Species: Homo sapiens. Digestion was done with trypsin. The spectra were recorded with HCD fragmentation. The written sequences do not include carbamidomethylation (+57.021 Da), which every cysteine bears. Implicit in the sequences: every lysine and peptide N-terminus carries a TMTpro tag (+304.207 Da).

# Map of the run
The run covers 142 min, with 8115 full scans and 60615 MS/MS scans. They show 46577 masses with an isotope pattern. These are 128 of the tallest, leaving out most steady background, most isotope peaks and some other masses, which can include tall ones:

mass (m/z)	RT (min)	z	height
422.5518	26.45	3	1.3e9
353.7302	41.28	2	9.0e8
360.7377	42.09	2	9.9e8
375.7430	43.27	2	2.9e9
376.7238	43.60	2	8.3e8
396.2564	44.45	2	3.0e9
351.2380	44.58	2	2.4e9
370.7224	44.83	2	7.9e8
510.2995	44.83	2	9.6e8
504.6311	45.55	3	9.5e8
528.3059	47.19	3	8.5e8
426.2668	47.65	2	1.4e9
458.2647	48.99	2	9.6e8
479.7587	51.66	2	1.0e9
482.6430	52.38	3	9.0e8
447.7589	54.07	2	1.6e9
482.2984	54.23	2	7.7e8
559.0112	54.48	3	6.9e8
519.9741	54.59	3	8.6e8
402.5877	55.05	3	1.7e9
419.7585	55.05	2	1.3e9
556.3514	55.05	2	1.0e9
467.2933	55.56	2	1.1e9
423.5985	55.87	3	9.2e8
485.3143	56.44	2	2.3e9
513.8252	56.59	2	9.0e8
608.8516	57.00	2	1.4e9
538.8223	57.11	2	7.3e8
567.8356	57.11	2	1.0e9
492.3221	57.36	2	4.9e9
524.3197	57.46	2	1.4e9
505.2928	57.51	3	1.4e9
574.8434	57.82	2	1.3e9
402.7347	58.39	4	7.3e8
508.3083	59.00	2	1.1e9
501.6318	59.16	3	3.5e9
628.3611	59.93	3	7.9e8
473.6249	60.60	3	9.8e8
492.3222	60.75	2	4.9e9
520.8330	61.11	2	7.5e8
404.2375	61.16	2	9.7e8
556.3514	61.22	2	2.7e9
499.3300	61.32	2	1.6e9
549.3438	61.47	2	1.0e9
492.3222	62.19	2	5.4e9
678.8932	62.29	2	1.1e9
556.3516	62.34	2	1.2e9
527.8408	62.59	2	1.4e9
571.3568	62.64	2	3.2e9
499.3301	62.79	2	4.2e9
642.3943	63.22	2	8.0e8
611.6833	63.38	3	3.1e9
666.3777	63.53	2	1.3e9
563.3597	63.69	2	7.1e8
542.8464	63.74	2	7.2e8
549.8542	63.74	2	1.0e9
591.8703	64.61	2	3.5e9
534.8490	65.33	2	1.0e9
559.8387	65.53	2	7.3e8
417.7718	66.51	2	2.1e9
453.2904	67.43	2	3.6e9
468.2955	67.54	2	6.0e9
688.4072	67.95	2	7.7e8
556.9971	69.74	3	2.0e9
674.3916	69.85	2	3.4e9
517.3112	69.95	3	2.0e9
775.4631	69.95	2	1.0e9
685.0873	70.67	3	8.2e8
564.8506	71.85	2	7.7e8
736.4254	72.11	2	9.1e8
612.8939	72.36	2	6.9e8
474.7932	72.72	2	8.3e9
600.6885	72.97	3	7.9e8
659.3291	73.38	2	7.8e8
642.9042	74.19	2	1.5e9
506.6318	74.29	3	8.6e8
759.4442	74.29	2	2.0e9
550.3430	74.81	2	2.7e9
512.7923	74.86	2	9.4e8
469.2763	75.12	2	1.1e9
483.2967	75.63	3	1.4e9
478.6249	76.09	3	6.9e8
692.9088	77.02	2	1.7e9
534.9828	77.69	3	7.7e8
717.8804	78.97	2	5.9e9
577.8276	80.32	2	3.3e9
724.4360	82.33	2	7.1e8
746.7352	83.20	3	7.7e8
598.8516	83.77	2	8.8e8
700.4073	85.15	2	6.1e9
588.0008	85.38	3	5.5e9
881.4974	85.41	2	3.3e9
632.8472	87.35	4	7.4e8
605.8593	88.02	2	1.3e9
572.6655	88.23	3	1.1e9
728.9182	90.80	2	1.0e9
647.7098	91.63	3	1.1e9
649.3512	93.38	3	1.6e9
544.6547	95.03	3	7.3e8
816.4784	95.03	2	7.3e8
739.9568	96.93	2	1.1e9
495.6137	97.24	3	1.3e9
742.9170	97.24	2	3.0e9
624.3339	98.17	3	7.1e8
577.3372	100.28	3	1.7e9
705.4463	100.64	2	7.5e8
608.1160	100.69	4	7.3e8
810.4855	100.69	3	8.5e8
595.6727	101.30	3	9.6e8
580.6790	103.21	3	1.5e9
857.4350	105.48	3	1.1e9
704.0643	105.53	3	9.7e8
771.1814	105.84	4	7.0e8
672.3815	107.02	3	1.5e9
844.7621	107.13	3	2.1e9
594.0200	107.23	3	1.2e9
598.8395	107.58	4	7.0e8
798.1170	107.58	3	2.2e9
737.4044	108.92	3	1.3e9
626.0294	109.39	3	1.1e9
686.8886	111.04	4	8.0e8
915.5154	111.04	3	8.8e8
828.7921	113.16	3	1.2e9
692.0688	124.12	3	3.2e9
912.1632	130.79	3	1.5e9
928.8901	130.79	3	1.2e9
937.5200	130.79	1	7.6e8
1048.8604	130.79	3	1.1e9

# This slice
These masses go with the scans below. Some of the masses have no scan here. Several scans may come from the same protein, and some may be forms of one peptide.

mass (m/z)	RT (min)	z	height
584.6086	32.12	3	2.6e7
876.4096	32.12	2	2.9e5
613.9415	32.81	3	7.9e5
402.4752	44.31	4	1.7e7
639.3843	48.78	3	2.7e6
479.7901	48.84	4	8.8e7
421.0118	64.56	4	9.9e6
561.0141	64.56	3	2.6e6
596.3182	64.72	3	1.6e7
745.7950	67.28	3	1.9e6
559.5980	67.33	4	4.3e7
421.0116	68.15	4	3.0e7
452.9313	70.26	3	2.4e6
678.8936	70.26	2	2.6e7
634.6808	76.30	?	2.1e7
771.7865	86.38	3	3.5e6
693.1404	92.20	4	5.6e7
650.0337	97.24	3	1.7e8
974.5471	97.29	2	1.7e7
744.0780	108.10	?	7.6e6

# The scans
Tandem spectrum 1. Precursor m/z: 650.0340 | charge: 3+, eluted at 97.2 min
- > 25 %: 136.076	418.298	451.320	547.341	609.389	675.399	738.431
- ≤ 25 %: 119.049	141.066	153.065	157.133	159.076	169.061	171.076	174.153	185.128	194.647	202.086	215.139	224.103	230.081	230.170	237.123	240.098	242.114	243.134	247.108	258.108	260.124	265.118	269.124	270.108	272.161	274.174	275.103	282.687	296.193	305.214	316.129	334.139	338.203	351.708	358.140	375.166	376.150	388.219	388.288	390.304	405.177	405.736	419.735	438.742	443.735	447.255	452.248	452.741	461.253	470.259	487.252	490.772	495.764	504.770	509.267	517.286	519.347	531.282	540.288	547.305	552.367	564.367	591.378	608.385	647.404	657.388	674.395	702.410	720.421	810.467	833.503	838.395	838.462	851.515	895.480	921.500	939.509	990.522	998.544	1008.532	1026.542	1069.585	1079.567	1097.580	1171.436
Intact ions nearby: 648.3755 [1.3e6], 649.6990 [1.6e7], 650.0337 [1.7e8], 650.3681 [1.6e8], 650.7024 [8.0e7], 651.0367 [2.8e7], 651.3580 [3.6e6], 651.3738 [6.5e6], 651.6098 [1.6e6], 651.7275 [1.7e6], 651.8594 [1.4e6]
Assignment: LEQYTSAIEGTK
Confidence in the match: 0.99
Fragment assignments:
136.076 → immonium Y
141.066 → int(SA-H2O)
157.133 → int(AI-CO)
159.076 → int(SA)
185.128 → int(AI)
215.139 → int(IE-CO)
237.123 → int(YT-CO)
240.098 → int(EQ-H2O)
242.114 → int(TSA-H2O)
243.134 → int(IE)
247.108 → int(YT-H2O)
258.108 → int(EQ)
260.124 → int(TSA)
265.118 → int(YT)
272.161 → int(SAI)
296.193 → y3-H2O 2+
305.214 → intact tag
390.304 → a1
418.298 → b1
451.320 → y1
519.347 → a2
547.305 → y8-NH3 2+
547.341 → b2
552.367 → y2
591.378 → y3-H2O
609.389 → y3
647.404 → a3
657.388 → b3-H2O
675.399 → b3
720.421 → y4-H2O
738.431 → y4
810.467 → a4
833.503 → y5-H2O
838.462 → b4
851.515 → y5
921.500 → b5-H2O
939.509 → b5
998.544 → a6
1008.532 → b6-H2O
1026.542 → b6
1069.585 → a7
1079.567 → b7-H2O
1097.580 → b7

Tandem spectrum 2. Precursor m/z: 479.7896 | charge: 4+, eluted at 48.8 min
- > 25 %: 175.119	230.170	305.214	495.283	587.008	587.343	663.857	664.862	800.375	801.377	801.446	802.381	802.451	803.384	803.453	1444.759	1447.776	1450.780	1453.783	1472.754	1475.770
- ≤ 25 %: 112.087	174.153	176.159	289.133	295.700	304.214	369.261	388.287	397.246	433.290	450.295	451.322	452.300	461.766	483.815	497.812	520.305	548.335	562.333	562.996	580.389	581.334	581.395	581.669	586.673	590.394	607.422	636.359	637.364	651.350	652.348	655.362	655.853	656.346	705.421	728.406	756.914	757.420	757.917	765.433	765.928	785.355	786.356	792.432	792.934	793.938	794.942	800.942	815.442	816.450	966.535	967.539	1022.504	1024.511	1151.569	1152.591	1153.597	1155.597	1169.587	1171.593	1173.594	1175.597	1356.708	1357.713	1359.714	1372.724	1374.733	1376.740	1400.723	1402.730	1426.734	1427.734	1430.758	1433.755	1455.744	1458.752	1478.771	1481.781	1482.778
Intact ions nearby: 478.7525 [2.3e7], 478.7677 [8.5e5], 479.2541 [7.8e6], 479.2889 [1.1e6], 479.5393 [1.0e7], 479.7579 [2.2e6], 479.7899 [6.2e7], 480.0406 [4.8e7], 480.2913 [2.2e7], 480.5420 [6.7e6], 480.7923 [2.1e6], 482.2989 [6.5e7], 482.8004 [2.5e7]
Assignment: KQEEADRK
Confidence in the match: 0.90
Fragment assignments:
112.087 → immonium R-NH3
295.700 → y2-NH3 2+
304.214 → y2 2+
305.214 → intact tag
369.261 → b1 2+
397.246 → y4 2+
433.290 → b2 2+
451.322 → y1
461.766 → y5 2+
497.812 → b3 2+
562.333 → b4 2+
590.394 → y2-NH3
607.422 → y2
655.362 → b6 2+
705.421 → y3-NH3

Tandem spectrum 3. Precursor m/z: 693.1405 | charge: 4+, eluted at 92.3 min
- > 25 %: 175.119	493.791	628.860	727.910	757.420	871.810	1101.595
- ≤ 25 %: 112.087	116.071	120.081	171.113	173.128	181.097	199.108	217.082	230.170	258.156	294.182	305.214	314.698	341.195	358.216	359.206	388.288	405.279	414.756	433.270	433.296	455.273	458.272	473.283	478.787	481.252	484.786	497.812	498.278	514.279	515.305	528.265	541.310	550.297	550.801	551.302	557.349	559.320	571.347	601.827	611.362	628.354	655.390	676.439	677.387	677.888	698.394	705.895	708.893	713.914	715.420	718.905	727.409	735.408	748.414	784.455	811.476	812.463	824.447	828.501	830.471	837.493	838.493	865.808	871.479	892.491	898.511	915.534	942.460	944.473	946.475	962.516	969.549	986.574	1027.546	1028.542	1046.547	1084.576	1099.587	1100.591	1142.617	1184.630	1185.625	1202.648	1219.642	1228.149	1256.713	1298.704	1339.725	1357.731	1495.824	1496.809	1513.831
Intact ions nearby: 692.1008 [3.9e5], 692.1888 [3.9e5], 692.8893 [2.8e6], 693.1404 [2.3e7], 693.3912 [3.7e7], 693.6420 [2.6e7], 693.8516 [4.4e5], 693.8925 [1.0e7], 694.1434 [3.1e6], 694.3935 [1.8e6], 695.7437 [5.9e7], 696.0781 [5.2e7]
Assignment: QKEFDPTITDASLSLPSRR
Confidence in the match: 0.99
Fragment assignments:
112.087 → immonium R-NH3
120.081 → immonium F
171.113 → int(PT-CO)
175.119 → y1
181.097 → int(PT-H2O)
199.108 → int(PT)
217.082 → int(TD)
258.156 → y4 2+
305.214 → intact tag
314.698 → y5 2+
341.195 → int(PSR)
358.216 → y6 2+
405.279 → a1
414.756 → y7 2+
433.270 → b1
433.296 → b2 2+
458.272 → y8 2+
484.786 → y9-H2O 2+
493.791 → y9 2+
497.812 → b3 2+
498.278 → y4-NH3
515.305 → y4
528.265 → int(PTITD)
551.302 → y10 2+
571.347 → b4 2+
601.827 → y11 2+
611.362 → y5-NH3
628.860 → b5 2+
677.387 → b6 2+
677.888 → b6 2+ iso1
698.394 → y6-NH3
708.893 → y13 2+
715.420 → y6
718.905 → b7-H2O 2+
727.910 → b7 2+
748.414 → y14-H2O 2+
757.420 → y14 2+
784.455 → b8 2+
811.476 → y7-NH3
824.447 → int(KEFD)
828.501 → y7
865.808 → b18 3+
892.491 → b10 2+
898.511 → y8-NH3
915.534 → y8
944.473 → y17-NH3 2+
962.516 → b12-H2O 2+
969.549 → y9-NH3
986.574 → y9
1084.576 → y10-NH3
1101.595 → y10
1184.630 → y11-H2O
1185.625 → y11-NH3
1202.648 → y11
1256.713 → b5
1298.704 → y12-NH3
1495.824 → y14-H2O
1496.809 → y14-NH3
1513.831 → y14

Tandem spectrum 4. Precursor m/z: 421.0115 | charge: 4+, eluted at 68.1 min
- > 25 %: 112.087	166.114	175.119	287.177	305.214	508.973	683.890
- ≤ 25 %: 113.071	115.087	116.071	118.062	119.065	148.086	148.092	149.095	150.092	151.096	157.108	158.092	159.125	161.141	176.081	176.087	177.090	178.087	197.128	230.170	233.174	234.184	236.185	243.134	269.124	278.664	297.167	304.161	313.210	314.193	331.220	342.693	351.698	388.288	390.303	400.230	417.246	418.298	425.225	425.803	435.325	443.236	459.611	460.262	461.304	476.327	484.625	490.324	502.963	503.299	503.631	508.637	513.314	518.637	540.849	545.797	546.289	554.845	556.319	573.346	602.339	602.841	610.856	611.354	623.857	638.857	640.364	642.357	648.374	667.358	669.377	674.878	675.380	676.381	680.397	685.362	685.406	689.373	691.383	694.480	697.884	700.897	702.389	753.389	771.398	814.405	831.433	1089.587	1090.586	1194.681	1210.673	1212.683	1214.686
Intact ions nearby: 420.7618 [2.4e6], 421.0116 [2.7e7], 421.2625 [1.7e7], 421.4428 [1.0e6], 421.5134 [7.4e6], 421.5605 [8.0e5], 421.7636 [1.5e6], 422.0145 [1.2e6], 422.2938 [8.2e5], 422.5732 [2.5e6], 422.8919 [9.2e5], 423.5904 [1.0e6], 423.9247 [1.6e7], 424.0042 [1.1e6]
Assignment: LKEEIERR
Confidence in the match: 0.99
Fragment assignments:
112.087 → immonium R-NH3
157.108 → y1-H2O
158.092 → y1-NH3
166.114 → y2 2+
175.119 → y1
278.664 → y4-NH3 2+
287.177 → y4 2+
305.214 → intact tag
313.210 → y2-H2O
314.193 → y2-NH3
331.220 → y2
342.693 → y5-H2O 2+
351.698 → y5 2+
390.303 → a1
418.298 → b1
425.803 → b2 2+
443.236 → y3-NH3
460.262 → y3
490.324 → b3 2+
554.845 → b4 2+
556.319 → y4-NH3
573.346 → y4
623.857 → y7-NH3 2+
685.362 → y5-NH3
702.389 → y5
814.405 → y6-NH3
831.433 → y6

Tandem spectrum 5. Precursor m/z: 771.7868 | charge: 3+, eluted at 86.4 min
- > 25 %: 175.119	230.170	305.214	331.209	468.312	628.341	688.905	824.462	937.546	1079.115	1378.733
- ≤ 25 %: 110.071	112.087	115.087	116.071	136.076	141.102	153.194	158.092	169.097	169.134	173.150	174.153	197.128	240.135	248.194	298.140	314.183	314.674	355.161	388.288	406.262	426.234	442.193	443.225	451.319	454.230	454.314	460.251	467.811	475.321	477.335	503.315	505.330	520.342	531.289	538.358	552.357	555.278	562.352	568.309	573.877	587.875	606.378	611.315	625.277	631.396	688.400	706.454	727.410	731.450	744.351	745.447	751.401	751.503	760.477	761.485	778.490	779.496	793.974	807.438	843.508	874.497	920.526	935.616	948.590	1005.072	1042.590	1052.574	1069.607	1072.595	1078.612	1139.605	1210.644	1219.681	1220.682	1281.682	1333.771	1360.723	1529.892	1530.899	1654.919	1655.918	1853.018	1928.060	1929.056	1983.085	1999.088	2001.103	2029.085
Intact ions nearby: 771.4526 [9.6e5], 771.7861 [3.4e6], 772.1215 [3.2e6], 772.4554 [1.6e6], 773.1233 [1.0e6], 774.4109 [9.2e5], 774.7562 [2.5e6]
Assignment: PTKPAASDLPVPAEGVR
Confidence in the match: 0.99
Fragment assignments:
112.087 → immonium R-NH3
141.102 → int(PA-CO)
158.092 → y1-NH3
169.097 → int(PA)
169.134 → int(PV-CO)
175.119 → y1
197.128 → int(PV)
240.135 → int(PAA)
298.140 → int(PAE)
305.214 → intact tag
314.183 → y3-NH3
314.674 → y6 2+
331.209 → y3
355.161 → int(PAEG)
442.193 → int(PAASD)
443.225 → y4-NH3
454.230 → int(PAEGV)
460.251 → y4
468.312 → b3 2+
475.321 → a2
503.315 → b2
531.289 → y5
552.357 → b5 2+
555.278 → int(PAASDL)
587.875 → b6 2+
611.315 → y6-NH3
628.341 → y6
631.396 → b7 2+
688.905 → b8 2+
727.410 → y7
745.447 → b9 2+
793.974 → b10 2+
807.438 → y8-NH3
824.462 → y8
843.508 → b11 2+
920.526 → y9-NH3
935.616 → b3
937.546 → y9
1052.574 → y10
1139.605 → y11
1210.644 → y12
1281.682 → y13
1360.723 → y14-H2O
1378.733 → y14

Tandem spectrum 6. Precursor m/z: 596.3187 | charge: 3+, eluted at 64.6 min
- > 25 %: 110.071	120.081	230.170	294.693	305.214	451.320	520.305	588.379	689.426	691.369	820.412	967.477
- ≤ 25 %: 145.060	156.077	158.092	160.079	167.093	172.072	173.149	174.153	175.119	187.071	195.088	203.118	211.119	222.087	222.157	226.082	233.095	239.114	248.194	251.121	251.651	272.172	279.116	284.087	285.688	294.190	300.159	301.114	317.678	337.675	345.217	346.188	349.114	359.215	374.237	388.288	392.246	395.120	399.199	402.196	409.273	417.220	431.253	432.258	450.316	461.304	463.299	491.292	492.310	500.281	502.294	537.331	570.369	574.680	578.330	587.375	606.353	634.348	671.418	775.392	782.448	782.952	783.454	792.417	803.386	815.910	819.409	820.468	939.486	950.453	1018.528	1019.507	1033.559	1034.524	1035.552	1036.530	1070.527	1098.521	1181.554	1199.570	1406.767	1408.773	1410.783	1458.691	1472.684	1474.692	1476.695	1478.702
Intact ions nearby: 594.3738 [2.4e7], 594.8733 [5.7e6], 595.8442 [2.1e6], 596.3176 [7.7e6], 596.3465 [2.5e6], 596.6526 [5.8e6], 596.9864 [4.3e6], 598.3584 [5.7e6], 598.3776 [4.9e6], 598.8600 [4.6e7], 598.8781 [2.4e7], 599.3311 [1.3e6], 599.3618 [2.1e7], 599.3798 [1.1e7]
Assignment: SQNGEFMTHK
Confidence in the match: 0.99
Fragment assignments:
110.071 → immonium H
120.081 → immonium F
172.072 → int(NG)
187.071 → int(GE)
211.119 → int(TH-CO)
233.095 → int(MT)
239.114 → int(TH)
251.121 → int(FM-CO)
279.116 → int(FM)
294.693 → y2 2+
301.114 → int(NGE)
305.214 → intact tag
345.217 → y3 2+
392.246 → b1
451.320 → y1
492.310 → a2
502.294 → b2-H2O
520.305 → b2
570.369 → y2-H2O
588.379 → y2
606.353 → a3
634.348 → b3
671.418 → y3-H2O
689.426 → y3
691.369 → b4
792.417 → a5
803.386 → b5-NH3
820.412 → b5
820.468 → y4
939.486 → a6
950.453 → b6-NH3
967.477 → b6
1070.527 → a7
1098.521 → b7
1181.554 → b8-H2O
1199.570 → b8

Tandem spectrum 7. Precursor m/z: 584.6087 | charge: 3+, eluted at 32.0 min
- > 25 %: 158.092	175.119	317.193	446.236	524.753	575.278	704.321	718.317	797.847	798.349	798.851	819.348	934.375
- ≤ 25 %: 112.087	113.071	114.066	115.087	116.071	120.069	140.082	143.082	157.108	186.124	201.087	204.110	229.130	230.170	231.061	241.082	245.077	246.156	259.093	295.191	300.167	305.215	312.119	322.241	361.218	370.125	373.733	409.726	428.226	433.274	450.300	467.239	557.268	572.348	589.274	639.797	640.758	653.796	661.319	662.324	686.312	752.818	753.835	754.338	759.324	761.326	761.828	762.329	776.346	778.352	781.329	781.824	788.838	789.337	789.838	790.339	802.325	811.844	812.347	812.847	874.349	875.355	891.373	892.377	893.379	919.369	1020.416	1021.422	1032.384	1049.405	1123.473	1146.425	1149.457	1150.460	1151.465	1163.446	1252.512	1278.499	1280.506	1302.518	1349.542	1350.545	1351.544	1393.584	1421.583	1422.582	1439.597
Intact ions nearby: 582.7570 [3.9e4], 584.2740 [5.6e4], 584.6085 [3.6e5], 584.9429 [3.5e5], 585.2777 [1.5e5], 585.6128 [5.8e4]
Assignment: QRNDDDEEEAAR
Confidence in the match: 0.99
Fragment assignments:
112.087 → immonium R-NH3
115.087 → int(AA-CO)
143.082 → int(AA)
157.108 → y1-H2O
158.092 → y1-NH3
175.119 → y1
201.087 → int(EA)
229.130 → y2-NH3
231.061 → int(DD)
241.082 → int(EE-H2O)
245.077 → int(DE)
246.156 → y2
259.093 → int(EE)
295.191 → b2 2+
300.167 → y3-NH3
305.215 → intact tag
317.193 → y3
409.726 → b4 2+
428.226 → y4-H2O
433.274 → b1
446.236 → y4
467.239 → b5 2+
524.753 → b6 2+
557.268 → y5-H2O
572.348 → b2-NH3
575.278 → y5
589.274 → b7 2+
653.796 → b8 2+
686.312 → y6-H2O
704.321 → y6
718.317 → b9 2+
753.835 → b10 2+
754.338 → b10 2+ iso1
802.325 → y7-NH3
819.348 → y7
934.375 → y8
1032.384 → y9-NH3
1049.405 → y9
1146.425 → y10-NH3
1163.446 → y10
1302.518 → y11-NH3

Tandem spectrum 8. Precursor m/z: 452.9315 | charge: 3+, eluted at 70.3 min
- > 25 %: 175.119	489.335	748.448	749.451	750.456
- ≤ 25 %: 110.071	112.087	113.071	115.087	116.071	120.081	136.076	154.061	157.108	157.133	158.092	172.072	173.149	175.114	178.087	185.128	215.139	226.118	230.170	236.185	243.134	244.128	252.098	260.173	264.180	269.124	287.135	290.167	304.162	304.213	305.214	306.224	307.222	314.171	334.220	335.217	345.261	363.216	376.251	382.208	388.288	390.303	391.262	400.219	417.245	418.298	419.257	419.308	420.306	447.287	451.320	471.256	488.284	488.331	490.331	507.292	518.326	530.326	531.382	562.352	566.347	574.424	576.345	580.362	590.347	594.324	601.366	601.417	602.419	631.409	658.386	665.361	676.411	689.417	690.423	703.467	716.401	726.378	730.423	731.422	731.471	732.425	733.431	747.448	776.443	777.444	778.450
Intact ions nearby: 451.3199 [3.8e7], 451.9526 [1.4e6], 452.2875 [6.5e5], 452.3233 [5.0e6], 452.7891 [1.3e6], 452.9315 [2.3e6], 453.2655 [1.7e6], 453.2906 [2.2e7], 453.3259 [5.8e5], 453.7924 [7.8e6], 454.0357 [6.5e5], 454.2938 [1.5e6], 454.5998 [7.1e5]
Assignment: AAALCDK
Confidence in the match: 0.85
Fragment assignments:
305.214 → intact tag
376.251 → b1
447.287 → b2
451.320 → y1
490.331 → a3
518.326 → b3
566.347 → y2
631.409 → b4
726.378 → y3

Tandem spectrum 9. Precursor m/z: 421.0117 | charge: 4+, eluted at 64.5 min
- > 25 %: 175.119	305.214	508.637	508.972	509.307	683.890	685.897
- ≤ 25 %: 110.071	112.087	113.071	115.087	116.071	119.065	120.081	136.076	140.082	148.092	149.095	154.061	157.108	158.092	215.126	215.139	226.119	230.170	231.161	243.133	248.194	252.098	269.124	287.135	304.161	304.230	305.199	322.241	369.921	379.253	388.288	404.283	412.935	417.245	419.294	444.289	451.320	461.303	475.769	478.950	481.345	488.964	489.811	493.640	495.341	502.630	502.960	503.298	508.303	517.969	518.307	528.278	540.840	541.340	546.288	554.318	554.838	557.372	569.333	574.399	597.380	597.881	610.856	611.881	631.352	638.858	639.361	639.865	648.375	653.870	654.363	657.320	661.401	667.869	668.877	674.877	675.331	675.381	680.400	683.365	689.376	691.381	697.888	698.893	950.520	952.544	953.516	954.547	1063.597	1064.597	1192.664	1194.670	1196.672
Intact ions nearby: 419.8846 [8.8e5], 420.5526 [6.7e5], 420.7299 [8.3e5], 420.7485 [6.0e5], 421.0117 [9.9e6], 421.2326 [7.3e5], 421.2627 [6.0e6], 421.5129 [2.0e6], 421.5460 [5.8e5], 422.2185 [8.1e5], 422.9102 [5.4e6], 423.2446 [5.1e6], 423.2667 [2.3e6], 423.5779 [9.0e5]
Assignment: RLKEEIER
Confidence in the match: 0.99
Fragment assignments:
112.087 → immonium R-NH3
157.108 → y1-H2O
158.092 → y1-NH3
175.119 → y1
231.161 → b1 2+
287.135 → y2-NH3
304.161 → y2
305.214 → intact tag
379.253 → b4 3+
417.245 → y3
495.341 → b3-NH3 2+
528.278 → y4-H2O
546.288 → y4
554.318 → y6 2+
557.372 → b2-NH3
574.399 → b2
610.856 → y7 2+
657.320 → y5-H2O
675.331 → y5

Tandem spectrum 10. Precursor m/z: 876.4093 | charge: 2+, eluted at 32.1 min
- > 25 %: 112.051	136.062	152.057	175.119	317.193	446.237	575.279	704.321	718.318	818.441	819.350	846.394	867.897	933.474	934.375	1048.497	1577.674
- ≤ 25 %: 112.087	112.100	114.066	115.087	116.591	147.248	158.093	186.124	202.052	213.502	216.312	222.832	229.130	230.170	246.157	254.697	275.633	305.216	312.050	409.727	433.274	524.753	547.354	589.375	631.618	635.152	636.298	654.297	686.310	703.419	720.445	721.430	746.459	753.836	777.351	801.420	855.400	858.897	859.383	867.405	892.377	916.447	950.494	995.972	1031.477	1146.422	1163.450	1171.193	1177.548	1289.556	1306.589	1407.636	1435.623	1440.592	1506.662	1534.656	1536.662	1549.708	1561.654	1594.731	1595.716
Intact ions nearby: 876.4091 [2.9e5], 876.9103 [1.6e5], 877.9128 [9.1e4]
Same neutral mass as scan 7, in a different charge state and at about the same time. Shared peaks include that scan's y2, y3, y4, y5, y6, y7, y8 and y10.
Assignment: QRNDDDEEEAAR
Confidence in the match: 0.99
Fragment assignments:
112.087 → immonium R-NH3
158.093 → y1-NH3
175.119 → y1
229.130 → y2-NH3
246.157 → y2
305.216 → intact tag
317.193 → y3
433.274 → b1
446.237 → y4
524.753 → b6 2+
575.279 → y5
589.375 → b2
686.310 → y6-H2O
703.419 → b3
704.321 → y6
718.318 → b9 2+
753.836 → b10 2+
801.420 → b4-NH3
818.441 → b4
819.350 → y7
867.405 → parent-H2O 2+
867.897 → parent-NH3 2+
916.447 → b5-NH3
933.474 → b5
934.375 → y8
1031.477 → b6-NH3
1048.497 → b6
1146.422 → y10-NH3
1163.450 → y10
1177.548 → b7
1289.556 → b8-NH3
1306.589 → b8
1407.636 → a9
1435.623 → b9
1506.662 → b10

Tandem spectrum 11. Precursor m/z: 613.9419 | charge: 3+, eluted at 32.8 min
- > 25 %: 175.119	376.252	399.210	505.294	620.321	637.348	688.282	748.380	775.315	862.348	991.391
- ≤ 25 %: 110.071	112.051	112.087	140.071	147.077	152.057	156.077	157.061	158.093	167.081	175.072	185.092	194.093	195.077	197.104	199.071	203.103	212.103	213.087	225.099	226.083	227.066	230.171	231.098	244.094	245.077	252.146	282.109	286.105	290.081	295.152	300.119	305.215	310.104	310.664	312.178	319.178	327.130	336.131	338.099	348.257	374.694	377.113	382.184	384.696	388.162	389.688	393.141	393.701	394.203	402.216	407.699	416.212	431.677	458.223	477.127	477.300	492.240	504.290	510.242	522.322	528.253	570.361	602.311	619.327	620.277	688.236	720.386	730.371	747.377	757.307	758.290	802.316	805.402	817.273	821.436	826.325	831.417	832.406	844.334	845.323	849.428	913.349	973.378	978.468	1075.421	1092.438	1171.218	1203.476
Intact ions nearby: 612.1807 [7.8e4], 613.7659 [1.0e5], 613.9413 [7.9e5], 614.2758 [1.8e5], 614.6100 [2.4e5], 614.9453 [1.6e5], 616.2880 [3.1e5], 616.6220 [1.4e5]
Assignment: AEDQTESSCESHR
Confidence in the match: 0.99
Fragment assignments:
110.071 → immonium H
112.087 → immonium R-NH3
147.077 → int(SS-CO)
157.061 → int(SS-H2O)
158.093 → y1-NH3
175.072 → int(SS)
175.119 → y1
197.104 → int(SH-CO)
203.103 → int(TE-CO)
213.087 → int(TE-H2O)
225.099 → int(SH)
227.066 → int(ED-H2O)
231.098 → int(TE)
244.094 → int(DQ)
245.077 → int(ED)
290.081 → int(CE)
295.152 → y2-NH3
305.215 → intact tag
312.178 → y2
336.131 → y5-NH3 2+
348.257 → a1
376.252 → b1
377.113 → int(SCE)
382.184 → y3-NH3
388.162 → y6 2+
399.210 → y3
431.677 → y7 2+
477.300 → a2
505.294 → b2
510.242 → y4-H2O
528.253 → y4
602.311 → b3-H2O
620.321 → b3
688.282 → y5
720.386 → a4
730.371 → b4-H2O
748.380 → b4
757.307 → y6-H2O
758.290 → y6-NH3
775.315 → y6
821.436 → a5
831.417 → b5-H2O
832.406 → b5-NH3
844.334 → y7-H2O
845.323 → y7-NH3
849.428 → b5
862.348 → y7
973.378 → y8-H2O
978.468 → b6
991.391 → y8
1075.421 → y9-NH3
1092.438 → y9
1203.476 → y10-NH3

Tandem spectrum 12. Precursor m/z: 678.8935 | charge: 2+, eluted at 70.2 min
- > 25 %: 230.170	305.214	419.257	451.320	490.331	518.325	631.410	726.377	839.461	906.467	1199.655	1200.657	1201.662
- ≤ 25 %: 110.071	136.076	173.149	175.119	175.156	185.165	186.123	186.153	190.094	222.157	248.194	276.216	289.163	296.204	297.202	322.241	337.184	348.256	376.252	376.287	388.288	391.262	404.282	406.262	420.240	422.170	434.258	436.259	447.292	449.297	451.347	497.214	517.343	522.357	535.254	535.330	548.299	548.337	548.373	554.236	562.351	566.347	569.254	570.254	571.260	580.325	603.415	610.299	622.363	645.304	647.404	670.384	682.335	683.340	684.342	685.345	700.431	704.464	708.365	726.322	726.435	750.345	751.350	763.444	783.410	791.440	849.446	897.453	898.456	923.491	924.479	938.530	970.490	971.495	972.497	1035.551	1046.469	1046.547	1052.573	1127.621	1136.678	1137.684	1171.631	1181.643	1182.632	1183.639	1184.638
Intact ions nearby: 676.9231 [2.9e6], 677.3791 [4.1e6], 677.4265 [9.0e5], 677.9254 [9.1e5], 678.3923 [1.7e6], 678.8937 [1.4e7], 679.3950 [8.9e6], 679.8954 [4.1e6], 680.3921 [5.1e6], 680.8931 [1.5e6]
Same neutral mass as scan 8, in a different charge state and at about the same time. The peaks in common include that scan's b1, b2, b3, b4, y1, y2 and y3.
Assignment: AAALCDK
Confidence in the match: 0.98
Fragment assignments:
305.214 → intact tag
348.256 → a1
376.252 → b1
447.292 → b2
451.320 → y1
490.331 → a3
518.325 → b3
548.337 → y2-H2O
566.347 → y2
603.415 → a4
631.410 → b4
670.384 → parent-NH3 2+
708.365 → y3-H2O
726.377 → y3
763.444 → a5
791.440 → b5
839.461 → y4
906.467 → b6

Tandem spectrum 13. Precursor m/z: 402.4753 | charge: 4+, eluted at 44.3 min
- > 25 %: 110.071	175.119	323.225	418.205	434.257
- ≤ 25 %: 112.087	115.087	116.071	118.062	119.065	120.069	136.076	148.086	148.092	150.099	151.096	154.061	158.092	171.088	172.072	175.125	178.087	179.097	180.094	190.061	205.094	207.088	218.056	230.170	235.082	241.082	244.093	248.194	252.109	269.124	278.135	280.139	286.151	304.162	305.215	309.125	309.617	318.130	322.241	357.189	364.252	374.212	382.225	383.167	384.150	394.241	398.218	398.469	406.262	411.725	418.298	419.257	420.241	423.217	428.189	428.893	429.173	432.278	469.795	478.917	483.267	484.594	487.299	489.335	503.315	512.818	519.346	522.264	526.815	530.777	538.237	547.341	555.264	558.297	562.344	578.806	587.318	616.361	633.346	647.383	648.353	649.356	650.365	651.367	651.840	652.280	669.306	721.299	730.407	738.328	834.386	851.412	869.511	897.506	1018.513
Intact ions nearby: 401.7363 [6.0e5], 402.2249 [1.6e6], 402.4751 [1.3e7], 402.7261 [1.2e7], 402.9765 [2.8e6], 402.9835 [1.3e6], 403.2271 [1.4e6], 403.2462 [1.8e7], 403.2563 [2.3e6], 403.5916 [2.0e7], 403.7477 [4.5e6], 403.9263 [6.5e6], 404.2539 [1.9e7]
Assignment: no confident match

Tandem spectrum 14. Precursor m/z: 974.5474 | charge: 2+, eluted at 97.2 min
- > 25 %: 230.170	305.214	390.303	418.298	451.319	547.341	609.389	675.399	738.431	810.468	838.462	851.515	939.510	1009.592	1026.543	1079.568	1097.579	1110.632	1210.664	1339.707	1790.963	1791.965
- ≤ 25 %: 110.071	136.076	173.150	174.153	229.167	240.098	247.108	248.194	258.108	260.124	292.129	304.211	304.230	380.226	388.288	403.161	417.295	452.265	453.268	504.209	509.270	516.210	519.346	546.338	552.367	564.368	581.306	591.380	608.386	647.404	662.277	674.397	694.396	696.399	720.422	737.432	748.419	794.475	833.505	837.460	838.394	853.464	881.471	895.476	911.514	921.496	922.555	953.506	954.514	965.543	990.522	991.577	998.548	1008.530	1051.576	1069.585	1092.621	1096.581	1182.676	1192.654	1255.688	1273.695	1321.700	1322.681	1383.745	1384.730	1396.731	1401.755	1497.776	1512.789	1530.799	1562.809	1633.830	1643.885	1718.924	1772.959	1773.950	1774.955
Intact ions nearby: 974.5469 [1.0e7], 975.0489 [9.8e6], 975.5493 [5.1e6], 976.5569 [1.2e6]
Same neutral mass as scan 1, in a different charge state and at about the same time. Recurring here: that scan's b5, b6, b7, y1, y2, y3, y4 and y5.
Assignment: LEQYTSAIEGTK
Confidence in the match: 0.99
Fragment assignments:
136.076 → immonium Y
240.098 → int(EQ-H2O)
258.108 → int(EQ)
260.124 → int(TSA)
292.129 → int(QY)
305.214 → intact tag
390.303 → a1
418.298 → b1
451.319 → y1
453.268 → y6-NH3 2+
519.346 → a2
547.341 → b2
552.367 → y2
591.380 → y3-H2O
609.389 → y3
647.404 → a3
675.399 → b3
720.422 → y4-H2O
738.431 → y4
810.468 → a4
833.505 → y5-H2O
838.462 → b4
851.515 → y5
911.514 → a5
921.496 → b5-H2O
922.555 → y6
939.510 → b5
965.543 → parent-H2O 2+
991.577 → y7-H2O
998.548 → a6
1008.530 → b6-H2O
1009.592 → y7
1026.543 → b6
1069.585 → a7
1079.568 → b7-H2O
1092.621 → y8-H2O
1097.579 → b7
1110.632 → y8
1182.676 → a8
1192.654 → b8-H2O
1210.664 → b8
1255.688 → y9-H2O
1273.695 → y9
1321.700 → b9-H2O
1322.681 → b9-NH3
1339.707 → b9
1383.745 → y10-H2O
1384.730 → y10-NH3
1396.731 → b10
1401.755 → y10
1497.776 → b11
1512.789 → y11-H2O
1530.799 → y11

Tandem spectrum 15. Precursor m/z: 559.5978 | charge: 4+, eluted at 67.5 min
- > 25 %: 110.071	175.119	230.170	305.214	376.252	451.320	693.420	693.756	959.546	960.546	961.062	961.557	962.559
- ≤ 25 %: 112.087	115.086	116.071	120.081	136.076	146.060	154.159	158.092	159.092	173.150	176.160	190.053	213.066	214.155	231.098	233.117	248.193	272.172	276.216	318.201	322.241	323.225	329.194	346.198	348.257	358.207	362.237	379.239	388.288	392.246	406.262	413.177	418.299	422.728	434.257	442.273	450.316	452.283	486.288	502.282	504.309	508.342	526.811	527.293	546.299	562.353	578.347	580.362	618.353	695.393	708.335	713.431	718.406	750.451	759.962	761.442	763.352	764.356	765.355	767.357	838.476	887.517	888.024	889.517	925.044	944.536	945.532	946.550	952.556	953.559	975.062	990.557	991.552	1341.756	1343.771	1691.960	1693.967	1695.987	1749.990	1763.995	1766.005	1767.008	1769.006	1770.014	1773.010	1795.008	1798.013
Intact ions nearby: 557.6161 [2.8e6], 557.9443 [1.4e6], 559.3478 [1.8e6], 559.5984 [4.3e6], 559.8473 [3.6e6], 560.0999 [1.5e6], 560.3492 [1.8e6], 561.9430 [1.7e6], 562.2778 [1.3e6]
Assignment: KEEIKDEK
Confidence in the match: 0.90
Fragment assignments:
305.214 → intact tag
451.320 → y1
562.353 → y2-H2O
580.362 → y2
695.393 → y3

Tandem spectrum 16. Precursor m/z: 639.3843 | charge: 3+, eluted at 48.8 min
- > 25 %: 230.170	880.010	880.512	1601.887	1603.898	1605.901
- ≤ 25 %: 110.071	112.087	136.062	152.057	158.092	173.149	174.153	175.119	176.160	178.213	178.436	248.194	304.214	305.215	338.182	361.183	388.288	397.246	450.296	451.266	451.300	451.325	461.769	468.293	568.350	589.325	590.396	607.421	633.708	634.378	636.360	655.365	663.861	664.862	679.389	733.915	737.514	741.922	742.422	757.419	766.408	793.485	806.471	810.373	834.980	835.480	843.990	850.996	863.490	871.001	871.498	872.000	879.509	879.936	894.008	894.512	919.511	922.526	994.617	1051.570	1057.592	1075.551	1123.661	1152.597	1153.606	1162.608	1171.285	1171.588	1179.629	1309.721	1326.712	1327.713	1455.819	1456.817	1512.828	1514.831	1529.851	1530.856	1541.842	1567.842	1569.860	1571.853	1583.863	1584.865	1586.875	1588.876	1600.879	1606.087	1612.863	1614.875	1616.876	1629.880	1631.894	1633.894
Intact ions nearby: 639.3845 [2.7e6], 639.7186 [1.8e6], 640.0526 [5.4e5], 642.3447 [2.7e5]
Same neutral mass as scan 2, at another charge and at about the same time. Recurring here: that scan's b6 2+, y1, y2, y2 2+, y4 2+ and y5 2+.
Assignment: KQEEADRK
Confidence in the match: 0.90
Fragment assignments:
112.087 → immonium R-NH3
304.214 → y2 2+
305.215 → intact tag
397.246 → y4 2+
451.325 → y1
461.769 → y5 2+
590.396 → y2-NH3
607.421 → y2
633.708 → parent-NH3 3+
655.365 → b6 2+
737.514 → b1
793.485 → y4
922.526 → y5
994.617 → b3
1051.570 → y6
1123.661 → b4
1162.608 → y7-NH3
1179.629 → y7
1309.721 → b6

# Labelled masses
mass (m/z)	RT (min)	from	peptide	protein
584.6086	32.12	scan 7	QRNDDDEEEAAR	CALD1
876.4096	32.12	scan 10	QRNDDDEEEAAR	CALD1
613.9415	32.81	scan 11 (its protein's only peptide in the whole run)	AEDQTESSCESHR	MMTAG2 (rests on one peptide)
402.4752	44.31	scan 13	unknown	-
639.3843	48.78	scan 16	KQEEADRK	CALD1
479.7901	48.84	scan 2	KQEEADRK	CALD1
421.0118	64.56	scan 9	RLKEEIER	CALD1
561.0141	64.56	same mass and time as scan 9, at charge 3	RLKEEIER	CALD1
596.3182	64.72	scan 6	SQNGEFMTHK	CALD1
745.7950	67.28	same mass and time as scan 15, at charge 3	KEEIKDEK	CALD1
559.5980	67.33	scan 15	KEEIKDEK	CALD1
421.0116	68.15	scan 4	LKEEIERR	CALD1
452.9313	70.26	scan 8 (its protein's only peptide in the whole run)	AAALCDK	PPP2R2C (rests on one peptide)
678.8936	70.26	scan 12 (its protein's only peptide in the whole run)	AAALCDK	PPP2R2C (rests on one peptide)
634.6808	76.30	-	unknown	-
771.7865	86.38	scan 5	PTKPAASDLPVPAEGVR	CALD1
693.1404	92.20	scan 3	QKEFDPTITDASLSLPSRR	CALD1
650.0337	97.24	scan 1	LEQYTSAIEGTK	CALD1
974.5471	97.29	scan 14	LEQYTSAIEGTK	CALD1
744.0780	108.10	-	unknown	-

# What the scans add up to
- Scans 1, 2, 3, 4, 5, 6, 7, 9, 10, 14, 15 and 16: 9 peptides of Caldesmon (CALD1, Q05682). These scans cover residues 28-39, 118-136, 460-467, 493-502, 587-594, 603-611, 679-690 and 694-710 of its 793 residues.